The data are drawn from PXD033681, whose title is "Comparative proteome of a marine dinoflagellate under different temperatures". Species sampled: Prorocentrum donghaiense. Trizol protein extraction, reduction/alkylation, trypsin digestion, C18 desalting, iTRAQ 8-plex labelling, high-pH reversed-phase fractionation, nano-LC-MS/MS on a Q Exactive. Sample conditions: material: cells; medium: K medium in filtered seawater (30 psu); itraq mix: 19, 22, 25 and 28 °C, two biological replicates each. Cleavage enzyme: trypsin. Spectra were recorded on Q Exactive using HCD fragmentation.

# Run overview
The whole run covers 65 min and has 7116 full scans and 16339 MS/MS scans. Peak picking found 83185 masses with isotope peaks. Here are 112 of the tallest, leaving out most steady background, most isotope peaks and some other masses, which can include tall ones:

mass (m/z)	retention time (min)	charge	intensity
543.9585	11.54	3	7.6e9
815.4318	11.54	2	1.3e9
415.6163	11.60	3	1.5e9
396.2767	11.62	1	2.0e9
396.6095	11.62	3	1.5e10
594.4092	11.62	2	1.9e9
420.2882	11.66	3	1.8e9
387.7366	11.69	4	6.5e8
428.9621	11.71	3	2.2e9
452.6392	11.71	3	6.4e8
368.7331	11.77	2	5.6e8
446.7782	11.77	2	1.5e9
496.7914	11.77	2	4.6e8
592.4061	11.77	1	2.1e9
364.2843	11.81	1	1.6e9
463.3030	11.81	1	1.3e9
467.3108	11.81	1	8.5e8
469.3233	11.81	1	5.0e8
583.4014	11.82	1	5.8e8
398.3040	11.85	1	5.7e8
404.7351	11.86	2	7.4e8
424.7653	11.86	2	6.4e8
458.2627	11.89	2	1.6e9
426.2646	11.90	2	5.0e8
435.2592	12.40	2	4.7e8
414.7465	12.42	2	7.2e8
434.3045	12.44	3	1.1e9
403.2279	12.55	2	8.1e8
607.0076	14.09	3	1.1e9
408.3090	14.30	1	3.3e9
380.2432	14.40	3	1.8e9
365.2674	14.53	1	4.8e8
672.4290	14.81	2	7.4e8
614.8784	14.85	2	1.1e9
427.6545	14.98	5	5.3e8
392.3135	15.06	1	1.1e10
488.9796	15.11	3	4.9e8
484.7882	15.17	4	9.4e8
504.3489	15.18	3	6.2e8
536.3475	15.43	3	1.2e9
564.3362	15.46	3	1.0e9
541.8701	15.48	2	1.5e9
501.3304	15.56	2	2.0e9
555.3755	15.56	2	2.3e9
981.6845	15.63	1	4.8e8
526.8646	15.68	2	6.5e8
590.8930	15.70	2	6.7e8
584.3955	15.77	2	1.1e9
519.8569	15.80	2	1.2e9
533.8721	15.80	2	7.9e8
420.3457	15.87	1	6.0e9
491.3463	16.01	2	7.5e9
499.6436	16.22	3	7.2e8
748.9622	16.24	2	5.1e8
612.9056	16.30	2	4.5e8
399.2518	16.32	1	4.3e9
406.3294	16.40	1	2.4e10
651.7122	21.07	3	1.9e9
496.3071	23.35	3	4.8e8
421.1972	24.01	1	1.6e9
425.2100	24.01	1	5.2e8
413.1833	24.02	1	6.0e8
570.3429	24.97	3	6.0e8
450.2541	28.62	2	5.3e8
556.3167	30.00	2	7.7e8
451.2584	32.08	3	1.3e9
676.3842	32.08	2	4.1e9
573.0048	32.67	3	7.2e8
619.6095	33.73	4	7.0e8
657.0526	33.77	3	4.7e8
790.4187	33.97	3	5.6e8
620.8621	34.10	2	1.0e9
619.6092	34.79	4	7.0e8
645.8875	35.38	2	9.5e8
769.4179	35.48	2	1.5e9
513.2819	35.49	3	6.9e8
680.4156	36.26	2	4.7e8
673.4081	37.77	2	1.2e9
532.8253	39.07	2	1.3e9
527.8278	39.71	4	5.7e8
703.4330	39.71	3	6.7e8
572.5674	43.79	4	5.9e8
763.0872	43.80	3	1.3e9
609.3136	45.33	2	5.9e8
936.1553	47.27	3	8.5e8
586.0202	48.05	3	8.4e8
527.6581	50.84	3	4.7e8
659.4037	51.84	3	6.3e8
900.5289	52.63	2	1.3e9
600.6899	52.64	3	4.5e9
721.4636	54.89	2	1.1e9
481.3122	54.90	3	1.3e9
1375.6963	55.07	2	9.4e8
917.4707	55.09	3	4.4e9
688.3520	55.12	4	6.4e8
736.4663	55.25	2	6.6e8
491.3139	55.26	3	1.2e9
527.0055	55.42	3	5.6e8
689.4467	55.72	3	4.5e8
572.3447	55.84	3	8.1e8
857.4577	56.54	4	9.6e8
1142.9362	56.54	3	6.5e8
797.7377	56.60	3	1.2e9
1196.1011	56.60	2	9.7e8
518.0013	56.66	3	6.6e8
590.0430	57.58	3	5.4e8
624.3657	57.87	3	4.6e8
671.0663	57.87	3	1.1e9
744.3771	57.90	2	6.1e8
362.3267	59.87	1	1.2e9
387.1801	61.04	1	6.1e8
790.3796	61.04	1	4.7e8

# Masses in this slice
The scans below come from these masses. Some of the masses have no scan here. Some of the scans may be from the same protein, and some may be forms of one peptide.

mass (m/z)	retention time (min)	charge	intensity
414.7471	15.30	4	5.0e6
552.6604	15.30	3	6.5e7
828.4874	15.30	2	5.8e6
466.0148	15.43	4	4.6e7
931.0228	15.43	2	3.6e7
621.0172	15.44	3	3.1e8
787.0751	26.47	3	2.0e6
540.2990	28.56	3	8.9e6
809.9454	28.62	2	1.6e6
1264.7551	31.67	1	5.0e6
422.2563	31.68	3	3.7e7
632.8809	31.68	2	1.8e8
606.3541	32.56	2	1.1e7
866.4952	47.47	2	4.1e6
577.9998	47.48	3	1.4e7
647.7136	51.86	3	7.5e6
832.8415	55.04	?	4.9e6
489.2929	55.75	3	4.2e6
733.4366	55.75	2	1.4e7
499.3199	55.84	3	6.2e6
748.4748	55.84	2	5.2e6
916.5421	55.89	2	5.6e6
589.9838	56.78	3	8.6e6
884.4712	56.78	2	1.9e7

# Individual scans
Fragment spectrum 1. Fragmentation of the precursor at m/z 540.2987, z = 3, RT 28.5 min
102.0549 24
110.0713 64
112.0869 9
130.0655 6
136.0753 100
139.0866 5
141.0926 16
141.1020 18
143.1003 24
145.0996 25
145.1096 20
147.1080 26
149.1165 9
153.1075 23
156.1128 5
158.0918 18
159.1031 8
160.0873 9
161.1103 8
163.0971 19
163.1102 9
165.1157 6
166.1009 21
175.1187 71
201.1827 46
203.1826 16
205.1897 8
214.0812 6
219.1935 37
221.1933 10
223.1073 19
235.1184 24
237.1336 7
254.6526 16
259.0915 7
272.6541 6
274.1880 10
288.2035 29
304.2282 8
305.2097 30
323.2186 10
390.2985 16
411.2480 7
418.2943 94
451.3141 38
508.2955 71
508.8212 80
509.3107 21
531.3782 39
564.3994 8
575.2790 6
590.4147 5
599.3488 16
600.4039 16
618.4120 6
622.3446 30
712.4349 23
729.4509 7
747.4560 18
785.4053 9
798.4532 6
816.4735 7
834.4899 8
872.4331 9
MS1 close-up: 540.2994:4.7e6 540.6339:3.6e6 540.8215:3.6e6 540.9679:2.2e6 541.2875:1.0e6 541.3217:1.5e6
Suggested sequence: [iTRAQ8plex]-LLSESYNPHVR - 99%
Source protein: C3H1-type domain-containing protein (PCOR1329_LOCUS19522, A0ABN9RCE4, Prorocentrum cordatum)
Identified fragments: 102.0549 imm(E) | 110.0713 imm(H) | 112.0869 imm(R-NH3) | 136.0753 imm(Y) | 158.0918 y1-NH3 | 175.1187 y1 | 235.1184 PH internal | 237.1336 HV internal | 254.6526 y4^2 | 274.1880 y2 | 305.2097 tag ion | 390.2985 a1 | 411.2480 y3 | 418.2943 b1 | 508.2955 y4 | 531.3782 b2 | 590.4147 a3 | 600.4039 b3-H2O | 618.4120 b3 | 622.3446 y5 | 729.4509 b4-H2O | 747.4560 b4 | 785.4053 y6 | 816.4735 b5-H2O | 834.4899 b5 | 872.4331 y7

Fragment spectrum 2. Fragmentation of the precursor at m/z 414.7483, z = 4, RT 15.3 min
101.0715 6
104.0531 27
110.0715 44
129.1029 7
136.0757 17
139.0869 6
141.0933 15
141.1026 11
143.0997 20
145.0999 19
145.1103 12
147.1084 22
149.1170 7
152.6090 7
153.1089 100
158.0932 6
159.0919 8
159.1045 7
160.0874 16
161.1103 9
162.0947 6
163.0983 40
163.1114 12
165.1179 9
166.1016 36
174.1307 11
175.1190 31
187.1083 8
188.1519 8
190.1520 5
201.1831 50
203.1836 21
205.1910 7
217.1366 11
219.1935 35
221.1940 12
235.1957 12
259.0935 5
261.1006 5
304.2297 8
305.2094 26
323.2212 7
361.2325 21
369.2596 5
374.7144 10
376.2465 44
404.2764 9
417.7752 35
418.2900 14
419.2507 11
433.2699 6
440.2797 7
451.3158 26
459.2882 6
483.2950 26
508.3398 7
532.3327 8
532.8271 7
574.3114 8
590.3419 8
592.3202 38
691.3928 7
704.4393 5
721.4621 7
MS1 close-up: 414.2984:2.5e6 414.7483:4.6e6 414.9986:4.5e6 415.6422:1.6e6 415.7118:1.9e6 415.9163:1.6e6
Suggested sequence: [iTRAQ8plex]-ATDVMIGGK[iTRAQ8plex]R - 99%
Source protein: Adenosylhomocysteinase (PCOR1329_LOCUS9639, A0ABN9Q852, Prorocentrum cordatum)
Identified fragments: 104.0531 imm(M) | 158.0932 y1-NH3 | 175.1190 y1 | 305.2094 tag ion | 361.2325 y4^2 | 376.2465 b1 | 417.7752 y5^2 | 459.2882 b2-H2O | 483.2950 y6^2 | 532.8271 y7^2 | 574.3114 b3-H2O | 590.3419 y8^2 | 592.3202 b3 | 691.3928 b4 | 704.4393 y4-NH3 | 721.4621 y4

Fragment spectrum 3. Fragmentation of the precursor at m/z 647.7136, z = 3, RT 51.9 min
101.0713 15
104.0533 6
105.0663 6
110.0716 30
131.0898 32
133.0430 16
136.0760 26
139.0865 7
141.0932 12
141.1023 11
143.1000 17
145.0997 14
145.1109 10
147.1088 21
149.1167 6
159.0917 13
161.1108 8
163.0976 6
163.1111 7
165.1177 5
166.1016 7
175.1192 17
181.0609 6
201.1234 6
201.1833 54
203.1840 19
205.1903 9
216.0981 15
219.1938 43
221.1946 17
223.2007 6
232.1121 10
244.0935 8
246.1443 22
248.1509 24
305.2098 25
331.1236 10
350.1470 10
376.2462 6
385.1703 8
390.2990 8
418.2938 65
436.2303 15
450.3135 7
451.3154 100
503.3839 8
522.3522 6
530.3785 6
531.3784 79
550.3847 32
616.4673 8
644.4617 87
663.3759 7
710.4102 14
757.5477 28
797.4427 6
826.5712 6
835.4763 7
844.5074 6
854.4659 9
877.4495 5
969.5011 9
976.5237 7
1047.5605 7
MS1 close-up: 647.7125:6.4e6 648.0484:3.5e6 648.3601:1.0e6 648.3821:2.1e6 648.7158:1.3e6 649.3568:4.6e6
Suggested sequence: [iTRAQ8plex]-LLLISQDGSC[Carbamidomethyl]VK[iTRAQ8plex] - 99%
Source protein: GYF domain-containing protein (PCOR1329_LOCUS15188, A0ABN9QV07, Prorocentrum cordatum)
Identified fragments: 101.0713 imm(Q) | 133.0430 imm(C(cam)) | 201.1234 IS internal | 216.0981 SQ internal | 244.0935 QD internal | 305.2098 tag ion | 331.1236 SQD internal | 390.2990 a1 | 418.2938 b1 | 451.3154 y1 | 503.3839 a2 | 531.3784 b2 | 550.3847 y2 | 616.4673 a3 | 644.4617 b3 | 710.4102 y3 | 757.5477 b4 | 797.4427 y4 | 826.5712 b5-H2O | 854.4659 y5 | 969.5011 y6

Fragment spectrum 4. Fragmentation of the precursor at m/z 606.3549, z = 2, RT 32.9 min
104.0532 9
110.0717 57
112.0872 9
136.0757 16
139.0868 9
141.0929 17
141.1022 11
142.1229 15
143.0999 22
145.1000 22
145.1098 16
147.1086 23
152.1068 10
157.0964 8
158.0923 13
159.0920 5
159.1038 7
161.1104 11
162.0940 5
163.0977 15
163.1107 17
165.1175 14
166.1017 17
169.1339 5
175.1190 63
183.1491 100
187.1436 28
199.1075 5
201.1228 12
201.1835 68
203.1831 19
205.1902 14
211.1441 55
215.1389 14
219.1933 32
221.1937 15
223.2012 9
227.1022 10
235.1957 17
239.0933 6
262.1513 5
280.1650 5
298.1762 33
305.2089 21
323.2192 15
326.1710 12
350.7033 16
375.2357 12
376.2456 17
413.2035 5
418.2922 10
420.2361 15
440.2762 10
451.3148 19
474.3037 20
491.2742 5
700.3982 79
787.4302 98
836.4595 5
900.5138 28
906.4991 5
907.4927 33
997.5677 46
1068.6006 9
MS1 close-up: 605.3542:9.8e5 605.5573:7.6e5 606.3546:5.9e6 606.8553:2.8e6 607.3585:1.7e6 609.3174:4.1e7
Suggested sequence: no peptide assigned

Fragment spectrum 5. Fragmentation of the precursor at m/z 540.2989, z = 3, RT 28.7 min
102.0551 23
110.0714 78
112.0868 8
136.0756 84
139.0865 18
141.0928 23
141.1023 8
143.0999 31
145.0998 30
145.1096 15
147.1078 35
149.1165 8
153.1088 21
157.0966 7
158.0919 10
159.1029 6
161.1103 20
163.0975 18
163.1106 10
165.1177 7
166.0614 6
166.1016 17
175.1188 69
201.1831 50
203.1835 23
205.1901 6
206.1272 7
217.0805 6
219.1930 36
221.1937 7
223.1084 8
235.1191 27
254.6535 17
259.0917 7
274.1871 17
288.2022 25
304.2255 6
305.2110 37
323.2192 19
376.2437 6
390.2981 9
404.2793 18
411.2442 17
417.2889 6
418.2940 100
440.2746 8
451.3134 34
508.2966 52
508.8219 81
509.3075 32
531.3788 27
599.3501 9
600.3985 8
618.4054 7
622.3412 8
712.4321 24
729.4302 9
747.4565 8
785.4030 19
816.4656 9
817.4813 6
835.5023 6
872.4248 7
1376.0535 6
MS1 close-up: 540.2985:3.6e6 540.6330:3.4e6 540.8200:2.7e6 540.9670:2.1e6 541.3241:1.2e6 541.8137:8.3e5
The same precursor as scan 1 and at about the same time. The peaks in common include scan 1's y1, y2, y3, y4, y4^2, y5, y6 and y7.
Suggested sequence: [iTRAQ8plex]-LLSESYNPHVR - 99%
Source protein: C3H1-type domain-containing protein (PCOR1329_LOCUS19522, A0ABN9RCE4, Prorocentrum cordatum)
Identified fragments: 102.0551 imm(E) | 110.0714 imm(H) | 112.0868 imm(R-NH3) | 136.0756 imm(Y) | 158.0919 y1-NH3 | 175.1188 y1 | 206.1272 y3^2 | 217.0805 SE internal | 235.1191 PH internal | 254.6535 y4^2 | 274.1871 y2 | 305.2110 tag ion | 390.2981 a1 | 411.2442 y3 | 418.2940 b1 | 508.2966 y4 | 531.3788 b2 | 600.3985 b3-H2O | 618.4054 b3 | 622.3412 y5 | 747.4565 b4 | 785.4030 y6 | 816.4656 b5-H2O | 872.4248 y7

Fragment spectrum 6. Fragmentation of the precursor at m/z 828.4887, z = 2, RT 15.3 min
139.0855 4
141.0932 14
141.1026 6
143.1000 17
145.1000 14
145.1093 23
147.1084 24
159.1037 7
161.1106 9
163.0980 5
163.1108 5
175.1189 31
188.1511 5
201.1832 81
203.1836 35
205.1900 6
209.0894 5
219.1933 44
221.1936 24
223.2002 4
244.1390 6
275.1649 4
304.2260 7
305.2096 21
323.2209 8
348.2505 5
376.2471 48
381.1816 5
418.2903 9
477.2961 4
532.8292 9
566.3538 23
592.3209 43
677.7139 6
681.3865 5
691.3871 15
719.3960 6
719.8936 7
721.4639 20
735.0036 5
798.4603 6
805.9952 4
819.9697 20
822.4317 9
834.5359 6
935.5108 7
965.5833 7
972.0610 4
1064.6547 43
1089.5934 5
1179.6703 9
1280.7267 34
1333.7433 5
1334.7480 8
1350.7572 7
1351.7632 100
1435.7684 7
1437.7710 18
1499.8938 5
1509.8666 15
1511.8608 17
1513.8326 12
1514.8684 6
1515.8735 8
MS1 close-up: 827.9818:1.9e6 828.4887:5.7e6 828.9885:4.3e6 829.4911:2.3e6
Same neutral mass as scan 2, at another charge and at about the same time. Shared peaks include scan 2's b1, b3, b4, y1, y4 and y7^2.
Suggested sequence: [iTRAQ8plex]-ATDVMIGGK[iTRAQ8plex]R - 99%
Source protein: Adenosylhomocysteinase (PCOR1329_LOCUS9639, A0ABN9Q852, Prorocentrum cordatum)
Identified fragments: 175.1189 y1 | 305.2096 tag ion | 348.2505 a1 | 376.2471 b1 | 477.2961 b2 | 532.8292 y7^2 | 592.3209 b3 | 691.3871 b4 | 721.4639 y4 | 819.9697 parent-NH3^2 | 822.4317 b5 | 834.5359 y5 | 935.5108 b6 | 965.5833 y6 | 1064.6547 y7 | 1179.6703 y8 | 1280.7267 y9

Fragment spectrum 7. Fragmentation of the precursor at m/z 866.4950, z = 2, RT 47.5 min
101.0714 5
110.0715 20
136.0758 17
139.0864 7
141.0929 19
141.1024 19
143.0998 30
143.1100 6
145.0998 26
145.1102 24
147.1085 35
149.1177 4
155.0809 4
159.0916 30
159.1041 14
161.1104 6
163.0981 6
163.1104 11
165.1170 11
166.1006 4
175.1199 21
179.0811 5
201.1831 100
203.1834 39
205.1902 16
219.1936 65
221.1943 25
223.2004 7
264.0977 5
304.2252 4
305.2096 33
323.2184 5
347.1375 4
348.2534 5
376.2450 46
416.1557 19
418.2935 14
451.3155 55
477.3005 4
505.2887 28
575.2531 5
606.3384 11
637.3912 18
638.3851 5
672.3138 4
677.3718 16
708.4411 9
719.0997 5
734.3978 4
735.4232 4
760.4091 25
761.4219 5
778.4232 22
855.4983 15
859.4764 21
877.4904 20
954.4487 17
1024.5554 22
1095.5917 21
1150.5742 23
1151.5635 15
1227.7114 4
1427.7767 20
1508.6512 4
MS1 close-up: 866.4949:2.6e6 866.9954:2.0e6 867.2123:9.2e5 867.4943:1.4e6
Suggested sequence: [iTRAQ8plex]-AETATVFAWK[iTRAQ8plex] - 99%
Source protein: a variant or close relative of Adenosylhomocysteinase (PCOR1329_LOCUS9639, A0ABN9Q852, Prorocentrum cordatum)
Identified fragments: 159.0916 imm(W) | 305.2096 tag ion | 348.2534 a1 | 376.2450 b1 | 451.3155 y1 | 477.3005 a2 | 505.2887 b2 | 606.3384 b3 | 637.3912 y2 | 677.3718 b4 | 708.4411 y3 | 760.4091 b5-H2O | 778.4232 b5 | 855.4983 y4 | 859.4764 b6-H2O | 877.4904 b6 | 1024.5554 b7 | 1095.5917 b8 | 1227.7114 y8

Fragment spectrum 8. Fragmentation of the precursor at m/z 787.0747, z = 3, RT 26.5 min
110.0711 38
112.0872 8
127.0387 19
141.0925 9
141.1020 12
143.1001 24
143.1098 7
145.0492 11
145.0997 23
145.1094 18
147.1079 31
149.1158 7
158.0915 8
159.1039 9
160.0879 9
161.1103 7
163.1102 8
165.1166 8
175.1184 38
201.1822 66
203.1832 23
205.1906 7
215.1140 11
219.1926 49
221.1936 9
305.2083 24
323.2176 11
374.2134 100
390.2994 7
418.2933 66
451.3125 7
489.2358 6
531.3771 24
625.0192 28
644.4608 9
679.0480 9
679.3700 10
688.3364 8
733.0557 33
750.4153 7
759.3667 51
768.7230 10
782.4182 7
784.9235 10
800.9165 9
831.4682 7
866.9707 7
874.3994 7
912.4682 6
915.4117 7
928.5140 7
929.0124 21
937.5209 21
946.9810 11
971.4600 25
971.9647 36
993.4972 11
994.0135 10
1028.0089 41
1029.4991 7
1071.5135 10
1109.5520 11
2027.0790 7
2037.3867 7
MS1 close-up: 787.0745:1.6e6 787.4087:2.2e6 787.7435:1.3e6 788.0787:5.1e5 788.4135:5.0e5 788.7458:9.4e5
Suggested sequence: unassigned

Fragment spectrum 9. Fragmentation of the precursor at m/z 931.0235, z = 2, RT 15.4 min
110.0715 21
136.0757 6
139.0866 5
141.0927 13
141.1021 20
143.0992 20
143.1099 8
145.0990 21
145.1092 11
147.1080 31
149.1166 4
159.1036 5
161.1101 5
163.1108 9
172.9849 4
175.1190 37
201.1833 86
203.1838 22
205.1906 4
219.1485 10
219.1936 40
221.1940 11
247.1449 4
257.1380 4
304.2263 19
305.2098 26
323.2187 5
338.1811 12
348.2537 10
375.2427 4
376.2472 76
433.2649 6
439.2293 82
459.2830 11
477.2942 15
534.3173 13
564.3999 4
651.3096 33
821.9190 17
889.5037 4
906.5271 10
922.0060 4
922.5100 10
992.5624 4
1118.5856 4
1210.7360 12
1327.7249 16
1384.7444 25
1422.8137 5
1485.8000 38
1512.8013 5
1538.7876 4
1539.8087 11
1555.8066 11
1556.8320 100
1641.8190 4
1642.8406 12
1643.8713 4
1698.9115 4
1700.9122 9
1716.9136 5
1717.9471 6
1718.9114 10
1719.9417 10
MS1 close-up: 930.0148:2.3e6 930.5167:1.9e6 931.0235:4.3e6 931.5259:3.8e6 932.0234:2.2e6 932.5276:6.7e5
Suggested sequence: [iTRAQ8plex]-ATGPFK[iTRAQ8plex]PDTYR - 99%
Source protein: a variant or close relative of Adenosylhomocysteinase (PCOR1329_LOCUS9639, A0ABN9Q852, Prorocentrum cordatum)
Identified fragments: 136.0757 imm(Y) | 175.1190 y1 | 305.2098 tag ion | 338.1811 y2 | 348.2537 a1 | 376.2472 b1 | 439.2293 y3 | 459.2830 b2-H2O | 477.2942 b2 | 534.3173 b3 | 651.3096 y5 | 889.5037 PFK[iTRAQ8plex]PD internal | 922.0060 parent-H2O^2 | 922.5100 parent-NH3^2 | 1210.7360 b6 | 1327.7249 y8 | 1384.7444 y9 | 1422.8137 b8 | 1485.8000 y10

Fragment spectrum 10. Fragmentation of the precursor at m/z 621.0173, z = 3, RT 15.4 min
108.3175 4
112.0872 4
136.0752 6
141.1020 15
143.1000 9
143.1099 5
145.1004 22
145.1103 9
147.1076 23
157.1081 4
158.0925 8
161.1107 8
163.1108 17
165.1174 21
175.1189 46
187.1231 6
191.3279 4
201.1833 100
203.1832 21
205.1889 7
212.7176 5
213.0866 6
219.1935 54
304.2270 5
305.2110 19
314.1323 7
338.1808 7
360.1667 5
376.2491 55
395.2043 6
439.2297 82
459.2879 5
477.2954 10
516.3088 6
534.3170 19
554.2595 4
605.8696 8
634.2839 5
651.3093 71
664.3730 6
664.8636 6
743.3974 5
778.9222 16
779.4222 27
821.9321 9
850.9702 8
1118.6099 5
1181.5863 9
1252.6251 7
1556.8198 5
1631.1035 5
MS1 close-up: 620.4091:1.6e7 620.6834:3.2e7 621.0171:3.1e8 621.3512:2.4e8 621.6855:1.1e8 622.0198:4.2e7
The same neutral mass as scan 9, in a different charge state and at about the same time. Shared peaks include that scan's b1, b2, b3, y1, y2, y3 and y5.
Suggested sequence: [iTRAQ8plex]-ATGPFK[iTRAQ8plex]PDTYR - 99%
Source protein: a variant or close relative of Adenosylhomocysteinase (PCOR1329_LOCUS9639, A0ABN9Q852, Prorocentrum cordatum)
Identified fragments: 112.0872 imm(R-NH3) | 136.0752 imm(Y) | 157.1081 y1-H2O | 158.0925 y1-NH3 | 175.1189 y1 | 213.0866 PD internal | 305.2110 tag ion | 314.1323 PDT internal | 338.1808 y2 | 376.2491 b1 | 439.2297 y3 | 459.2879 b2-H2O | 477.2954 b2 | 516.3088 b3-H2O | 534.3170 b3 | 554.2595 y4 | 605.8696 b6^2 | 634.2839 y5-NH3 | 651.3093 y5 | 664.3730 y8^2 | 743.3974 y10^2

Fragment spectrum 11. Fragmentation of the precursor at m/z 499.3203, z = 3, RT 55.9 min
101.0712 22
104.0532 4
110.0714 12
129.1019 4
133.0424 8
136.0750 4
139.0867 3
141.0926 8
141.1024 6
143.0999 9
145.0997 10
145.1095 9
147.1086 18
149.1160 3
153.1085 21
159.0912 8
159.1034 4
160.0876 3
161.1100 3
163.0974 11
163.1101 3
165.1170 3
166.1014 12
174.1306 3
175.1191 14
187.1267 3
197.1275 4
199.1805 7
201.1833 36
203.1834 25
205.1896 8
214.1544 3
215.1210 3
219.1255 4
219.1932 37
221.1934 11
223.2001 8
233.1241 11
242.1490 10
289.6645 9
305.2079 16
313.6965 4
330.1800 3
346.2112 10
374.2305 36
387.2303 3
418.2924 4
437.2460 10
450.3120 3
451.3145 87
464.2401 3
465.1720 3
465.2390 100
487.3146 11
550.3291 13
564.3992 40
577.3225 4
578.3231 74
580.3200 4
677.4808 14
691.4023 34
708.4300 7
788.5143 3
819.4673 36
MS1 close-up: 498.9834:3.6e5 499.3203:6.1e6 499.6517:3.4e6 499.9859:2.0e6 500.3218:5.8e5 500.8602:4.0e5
Suggested sequence: [iTRAQ8plex]-C[Carbamidomethyl]ILQLLK[iTRAQ8plex] - 98%
Source protein: Adenosylhomocysteinase (PCOR1329_LOCUS9639, A0ABN9Q852, Prorocentrum cordatum)
Identified fragments: 101.0712 imm(Q) | 133.0424 imm(C(cam)) | 214.1544 LQ-CO internal | 242.1490 LQ internal | 305.2079 tag ion | 437.2460 a1 | 451.3145 y1 | 465.2390 b1 | 550.3291 a2 | 564.3992 y2 | 578.3231 b2 | 677.4808 y3 | 691.4023 b3 | 788.5143 y4-NH3 | 819.4673 b4

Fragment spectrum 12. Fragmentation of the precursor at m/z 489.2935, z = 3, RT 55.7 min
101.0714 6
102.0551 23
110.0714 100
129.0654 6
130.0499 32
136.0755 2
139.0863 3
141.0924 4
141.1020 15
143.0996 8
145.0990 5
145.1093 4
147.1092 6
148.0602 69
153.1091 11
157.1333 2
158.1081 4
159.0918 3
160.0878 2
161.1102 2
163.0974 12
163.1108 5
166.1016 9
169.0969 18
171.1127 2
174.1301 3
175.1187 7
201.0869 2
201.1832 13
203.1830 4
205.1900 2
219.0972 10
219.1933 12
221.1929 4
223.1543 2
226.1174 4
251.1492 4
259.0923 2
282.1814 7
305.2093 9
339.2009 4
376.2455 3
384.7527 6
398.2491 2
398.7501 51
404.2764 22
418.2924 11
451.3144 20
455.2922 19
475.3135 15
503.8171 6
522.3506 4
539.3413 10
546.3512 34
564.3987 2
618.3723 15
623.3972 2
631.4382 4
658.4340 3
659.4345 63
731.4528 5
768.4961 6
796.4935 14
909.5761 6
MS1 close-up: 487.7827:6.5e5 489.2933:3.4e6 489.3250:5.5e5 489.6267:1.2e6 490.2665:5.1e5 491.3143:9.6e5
Suggested sequence: [iTRAQ8plex]-VAALHLPALGAE - 99%
Source protein: Adenosylhomocysteinase (PCOR1329_LOCUS9639, A0ABN9Q852, Prorocentrum cordatum)
Identified fragments: 101.0714 GA-CO internal | 102.0551 imm(E) | 110.0714 imm(H) | 129.0654 GA internal | 130.0499 y1-H2O | 141.1020 PA-CO internal | 148.0602 y1 | 169.0969 PA internal | 171.1127 LG internal | 201.0869 y2-H2O | 219.0972 y2 | 223.1543 LH-CO internal | 251.1492 LH internal | 282.1814 LPA internal | 305.2093 tag ion | 339.2009 PALG internal | 398.7501 b5^2 | 404.2764 b1 | 455.2922 b6^2 | 475.3135 b2 | 503.8171 b7^2 | 539.3413 b8^2 | 546.3512 b3 | 631.4382 a4 | 659.4345 b4 | 768.4961 a5 | 796.4935 b5 | 909.5761 b6

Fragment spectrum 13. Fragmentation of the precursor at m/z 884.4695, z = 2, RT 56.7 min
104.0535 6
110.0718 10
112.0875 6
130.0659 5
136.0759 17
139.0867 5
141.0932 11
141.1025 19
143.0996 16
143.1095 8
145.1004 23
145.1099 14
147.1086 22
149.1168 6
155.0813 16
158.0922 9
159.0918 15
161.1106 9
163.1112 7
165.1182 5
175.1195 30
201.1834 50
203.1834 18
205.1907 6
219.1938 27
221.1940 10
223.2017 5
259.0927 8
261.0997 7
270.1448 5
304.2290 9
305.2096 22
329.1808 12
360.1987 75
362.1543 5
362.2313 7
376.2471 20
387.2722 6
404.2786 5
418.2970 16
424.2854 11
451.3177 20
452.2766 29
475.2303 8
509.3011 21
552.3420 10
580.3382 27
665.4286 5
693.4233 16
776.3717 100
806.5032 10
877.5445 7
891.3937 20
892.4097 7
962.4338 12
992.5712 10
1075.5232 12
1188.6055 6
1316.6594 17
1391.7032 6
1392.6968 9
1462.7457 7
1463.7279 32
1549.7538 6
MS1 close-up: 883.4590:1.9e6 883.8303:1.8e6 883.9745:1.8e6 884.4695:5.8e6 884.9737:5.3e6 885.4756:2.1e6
Suggested sequence: [iTRAQ8plex]-FGAILAN[Deamidated]GIMDAGGR - 99%
Source protein: C3H1-type domain-containing protein (PCOR1329_LOCUS19522, A0ABN9RCE4, Prorocentrum cordatum)
Identified fragments: 104.0535 imm(M) | 112.0875 imm(R-NH3) | 158.0922 y1-NH3 | 175.1195 y1 | 305.2096 tag ion | 360.1987 y4 | 424.2854 a1 | 452.2766 b1 | 475.2303 y5 | 509.3011 b2 | 552.3420 a3 | 580.3382 b3 | 665.4286 a4 | 693.4233 b4 | 776.3717 y8 | 806.5032 b5 | 877.5445 b6 | 891.3937 y9 | 962.4338 y10 | 992.5712 b7 | 1075.5232 y11 | 1188.6055 y12 | 1316.6594 y14 | 1391.7032 b11-NH3 | 1392.6968 b11-NH3 M+1 | 1462.7457 b12-NH3

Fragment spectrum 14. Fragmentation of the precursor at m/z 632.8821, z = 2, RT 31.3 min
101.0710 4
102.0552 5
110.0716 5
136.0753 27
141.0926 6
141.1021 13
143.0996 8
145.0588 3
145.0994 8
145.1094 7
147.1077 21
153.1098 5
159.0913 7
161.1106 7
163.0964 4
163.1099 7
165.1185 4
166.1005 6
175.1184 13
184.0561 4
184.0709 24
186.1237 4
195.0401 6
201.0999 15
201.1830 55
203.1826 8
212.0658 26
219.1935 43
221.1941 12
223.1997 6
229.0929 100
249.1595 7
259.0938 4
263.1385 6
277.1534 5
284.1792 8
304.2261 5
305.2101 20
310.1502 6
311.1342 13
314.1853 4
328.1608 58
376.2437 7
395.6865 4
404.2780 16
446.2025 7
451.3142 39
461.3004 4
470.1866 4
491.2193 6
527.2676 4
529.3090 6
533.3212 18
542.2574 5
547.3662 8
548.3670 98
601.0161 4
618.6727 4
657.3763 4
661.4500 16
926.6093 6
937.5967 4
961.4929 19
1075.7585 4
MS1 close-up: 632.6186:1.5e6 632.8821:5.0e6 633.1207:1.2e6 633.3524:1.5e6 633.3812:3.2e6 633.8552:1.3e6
Suggested sequence: NNVYLLPK[iTRAQ8plex] - 99%
Source protein: Adenosylhomocysteinase (PCOR1329_LOCUS9639, A0ABN9Q852, Prorocentrum cordatum)
Identified fragments: 136.0753 imm(Y) | 201.0999 a2 | 212.0658 b2-NH3 | 229.0929 b2 | 249.1595 YL-CO internal | 263.1385 VY internal | 277.1534 YL internal | 305.2101 tag ion | 310.1502 b3-H2O | 311.1342 b3-NH3 | 328.1608 b3 | 451.3142 y1 | 491.2193 b4 | 548.3670 y2 | 661.4500 y3 | 937.5967 y5

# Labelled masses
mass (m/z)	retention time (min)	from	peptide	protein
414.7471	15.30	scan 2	[iTRAQ8plex]-ATDVMIGGK[iTRAQ8plex]R	Adenosylhomocysteinase (A0ABN9Q852)
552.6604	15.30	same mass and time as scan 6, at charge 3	[iTRAQ8plex]-ATDVMIGGK[iTRAQ8plex]R	Adenosylhomocysteinase (A0ABN9Q852)
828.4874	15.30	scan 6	[iTRAQ8plex]-ATDVMIGGK[iTRAQ8plex]R	Adenosylhomocysteinase (A0ABN9Q852)
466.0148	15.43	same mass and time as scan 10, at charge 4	[iTRAQ8plex]-ATGPFK[iTRAQ8plex]PDTYR	a variant or close relative of Adenosylhomocysteinase (A0ABN9Q852)
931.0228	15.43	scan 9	[iTRAQ8plex]-ATGPFK[iTRAQ8plex]PDTYR	a variant or close relative of Adenosylhomocysteinase (A0ABN9Q852)
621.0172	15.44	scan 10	[iTRAQ8plex]-ATGPFK[iTRAQ8plex]PDTYR	a variant or close relative of Adenosylhomocysteinase (A0ABN9Q852)
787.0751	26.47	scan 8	no label	-
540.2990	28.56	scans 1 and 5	[iTRAQ8plex]-LLSESYNPHVR	C3H1-type domain-containing protein (A0ABN9RCE4)
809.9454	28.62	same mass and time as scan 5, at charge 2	[iTRAQ8plex]-LLSESYNPHVR	C3H1-type domain-containing protein (A0ABN9RCE4)
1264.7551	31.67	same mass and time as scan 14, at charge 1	NNVYLLPK[iTRAQ8plex]	Adenosylhomocysteinase (A0ABN9Q852)
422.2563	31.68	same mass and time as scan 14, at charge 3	NNVYLLPK[iTRAQ8plex]	Adenosylhomocysteinase (A0ABN9Q852)
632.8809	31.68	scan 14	NNVYLLPK[iTRAQ8plex]	Adenosylhomocysteinase (A0ABN9Q852)
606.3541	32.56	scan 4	no label	-
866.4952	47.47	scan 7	[iTRAQ8plex]-AETATVFAWK[iTRAQ8plex]	a variant or close relative of Adenosylhomocysteinase (A0ABN9Q852)
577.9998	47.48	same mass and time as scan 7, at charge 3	[iTRAQ8plex]-AETATVFAWK[iTRAQ8plex]	a variant or close relative of Adenosylhomocysteinase (A0ABN9Q852)
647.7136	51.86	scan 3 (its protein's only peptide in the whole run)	[iTRAQ8plex]-LLLISQDGSC[Carbamidomethyl]VK[iTRAQ8plex]	GYF domain-containing protein (A0ABN9QV07) (rests on one peptide)
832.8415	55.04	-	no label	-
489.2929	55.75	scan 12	[iTRAQ8plex]-VAALHLPALGAE	Adenosylhomocysteinase (A0ABN9Q852)
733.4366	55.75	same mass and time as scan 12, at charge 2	[iTRAQ8plex]-VAALHLPALGAE	Adenosylhomocysteinase (A0ABN9Q852)
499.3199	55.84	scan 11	[iTRAQ8plex]-C[Carbamidomethyl]ILQLLK[iTRAQ8plex]	Adenosylhomocysteinase (A0ABN9Q852)
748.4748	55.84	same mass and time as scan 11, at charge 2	[iTRAQ8plex]-C[Carbamidomethyl]ILQLLK[iTRAQ8plex]	Adenosylhomocysteinase (A0ABN9Q852)
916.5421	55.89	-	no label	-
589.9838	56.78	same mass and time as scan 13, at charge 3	[iTRAQ8plex]-FGAILAN[Deamidated]GIMDAGGR	C3H1-type domain-containing protein (A0ABN9RCE4)
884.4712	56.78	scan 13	[iTRAQ8plex]-FGAILAN[Deamidated]GIMDAGGR	C3H1-type domain-containing protein (A0ABN9RCE4)

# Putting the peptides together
- Scans 1, 5 and 13: 2 peptides of C3H1-type domain-containing protein (PCOR1329_LOCUS19522, A0ABN9RCE4, Prorocentrum cordatum). These scans cover residues 1734-1744 and 1823-1837 of its 2606 residues.
- Scans 2, 6, 7, 9, 10, 11, 12 and 14: 6 peptides of Adenosylhomocysteinase (PCOR1329_LOCUS9639, A0ABN9Q852, Prorocentrum cordatum) or of its close relatives.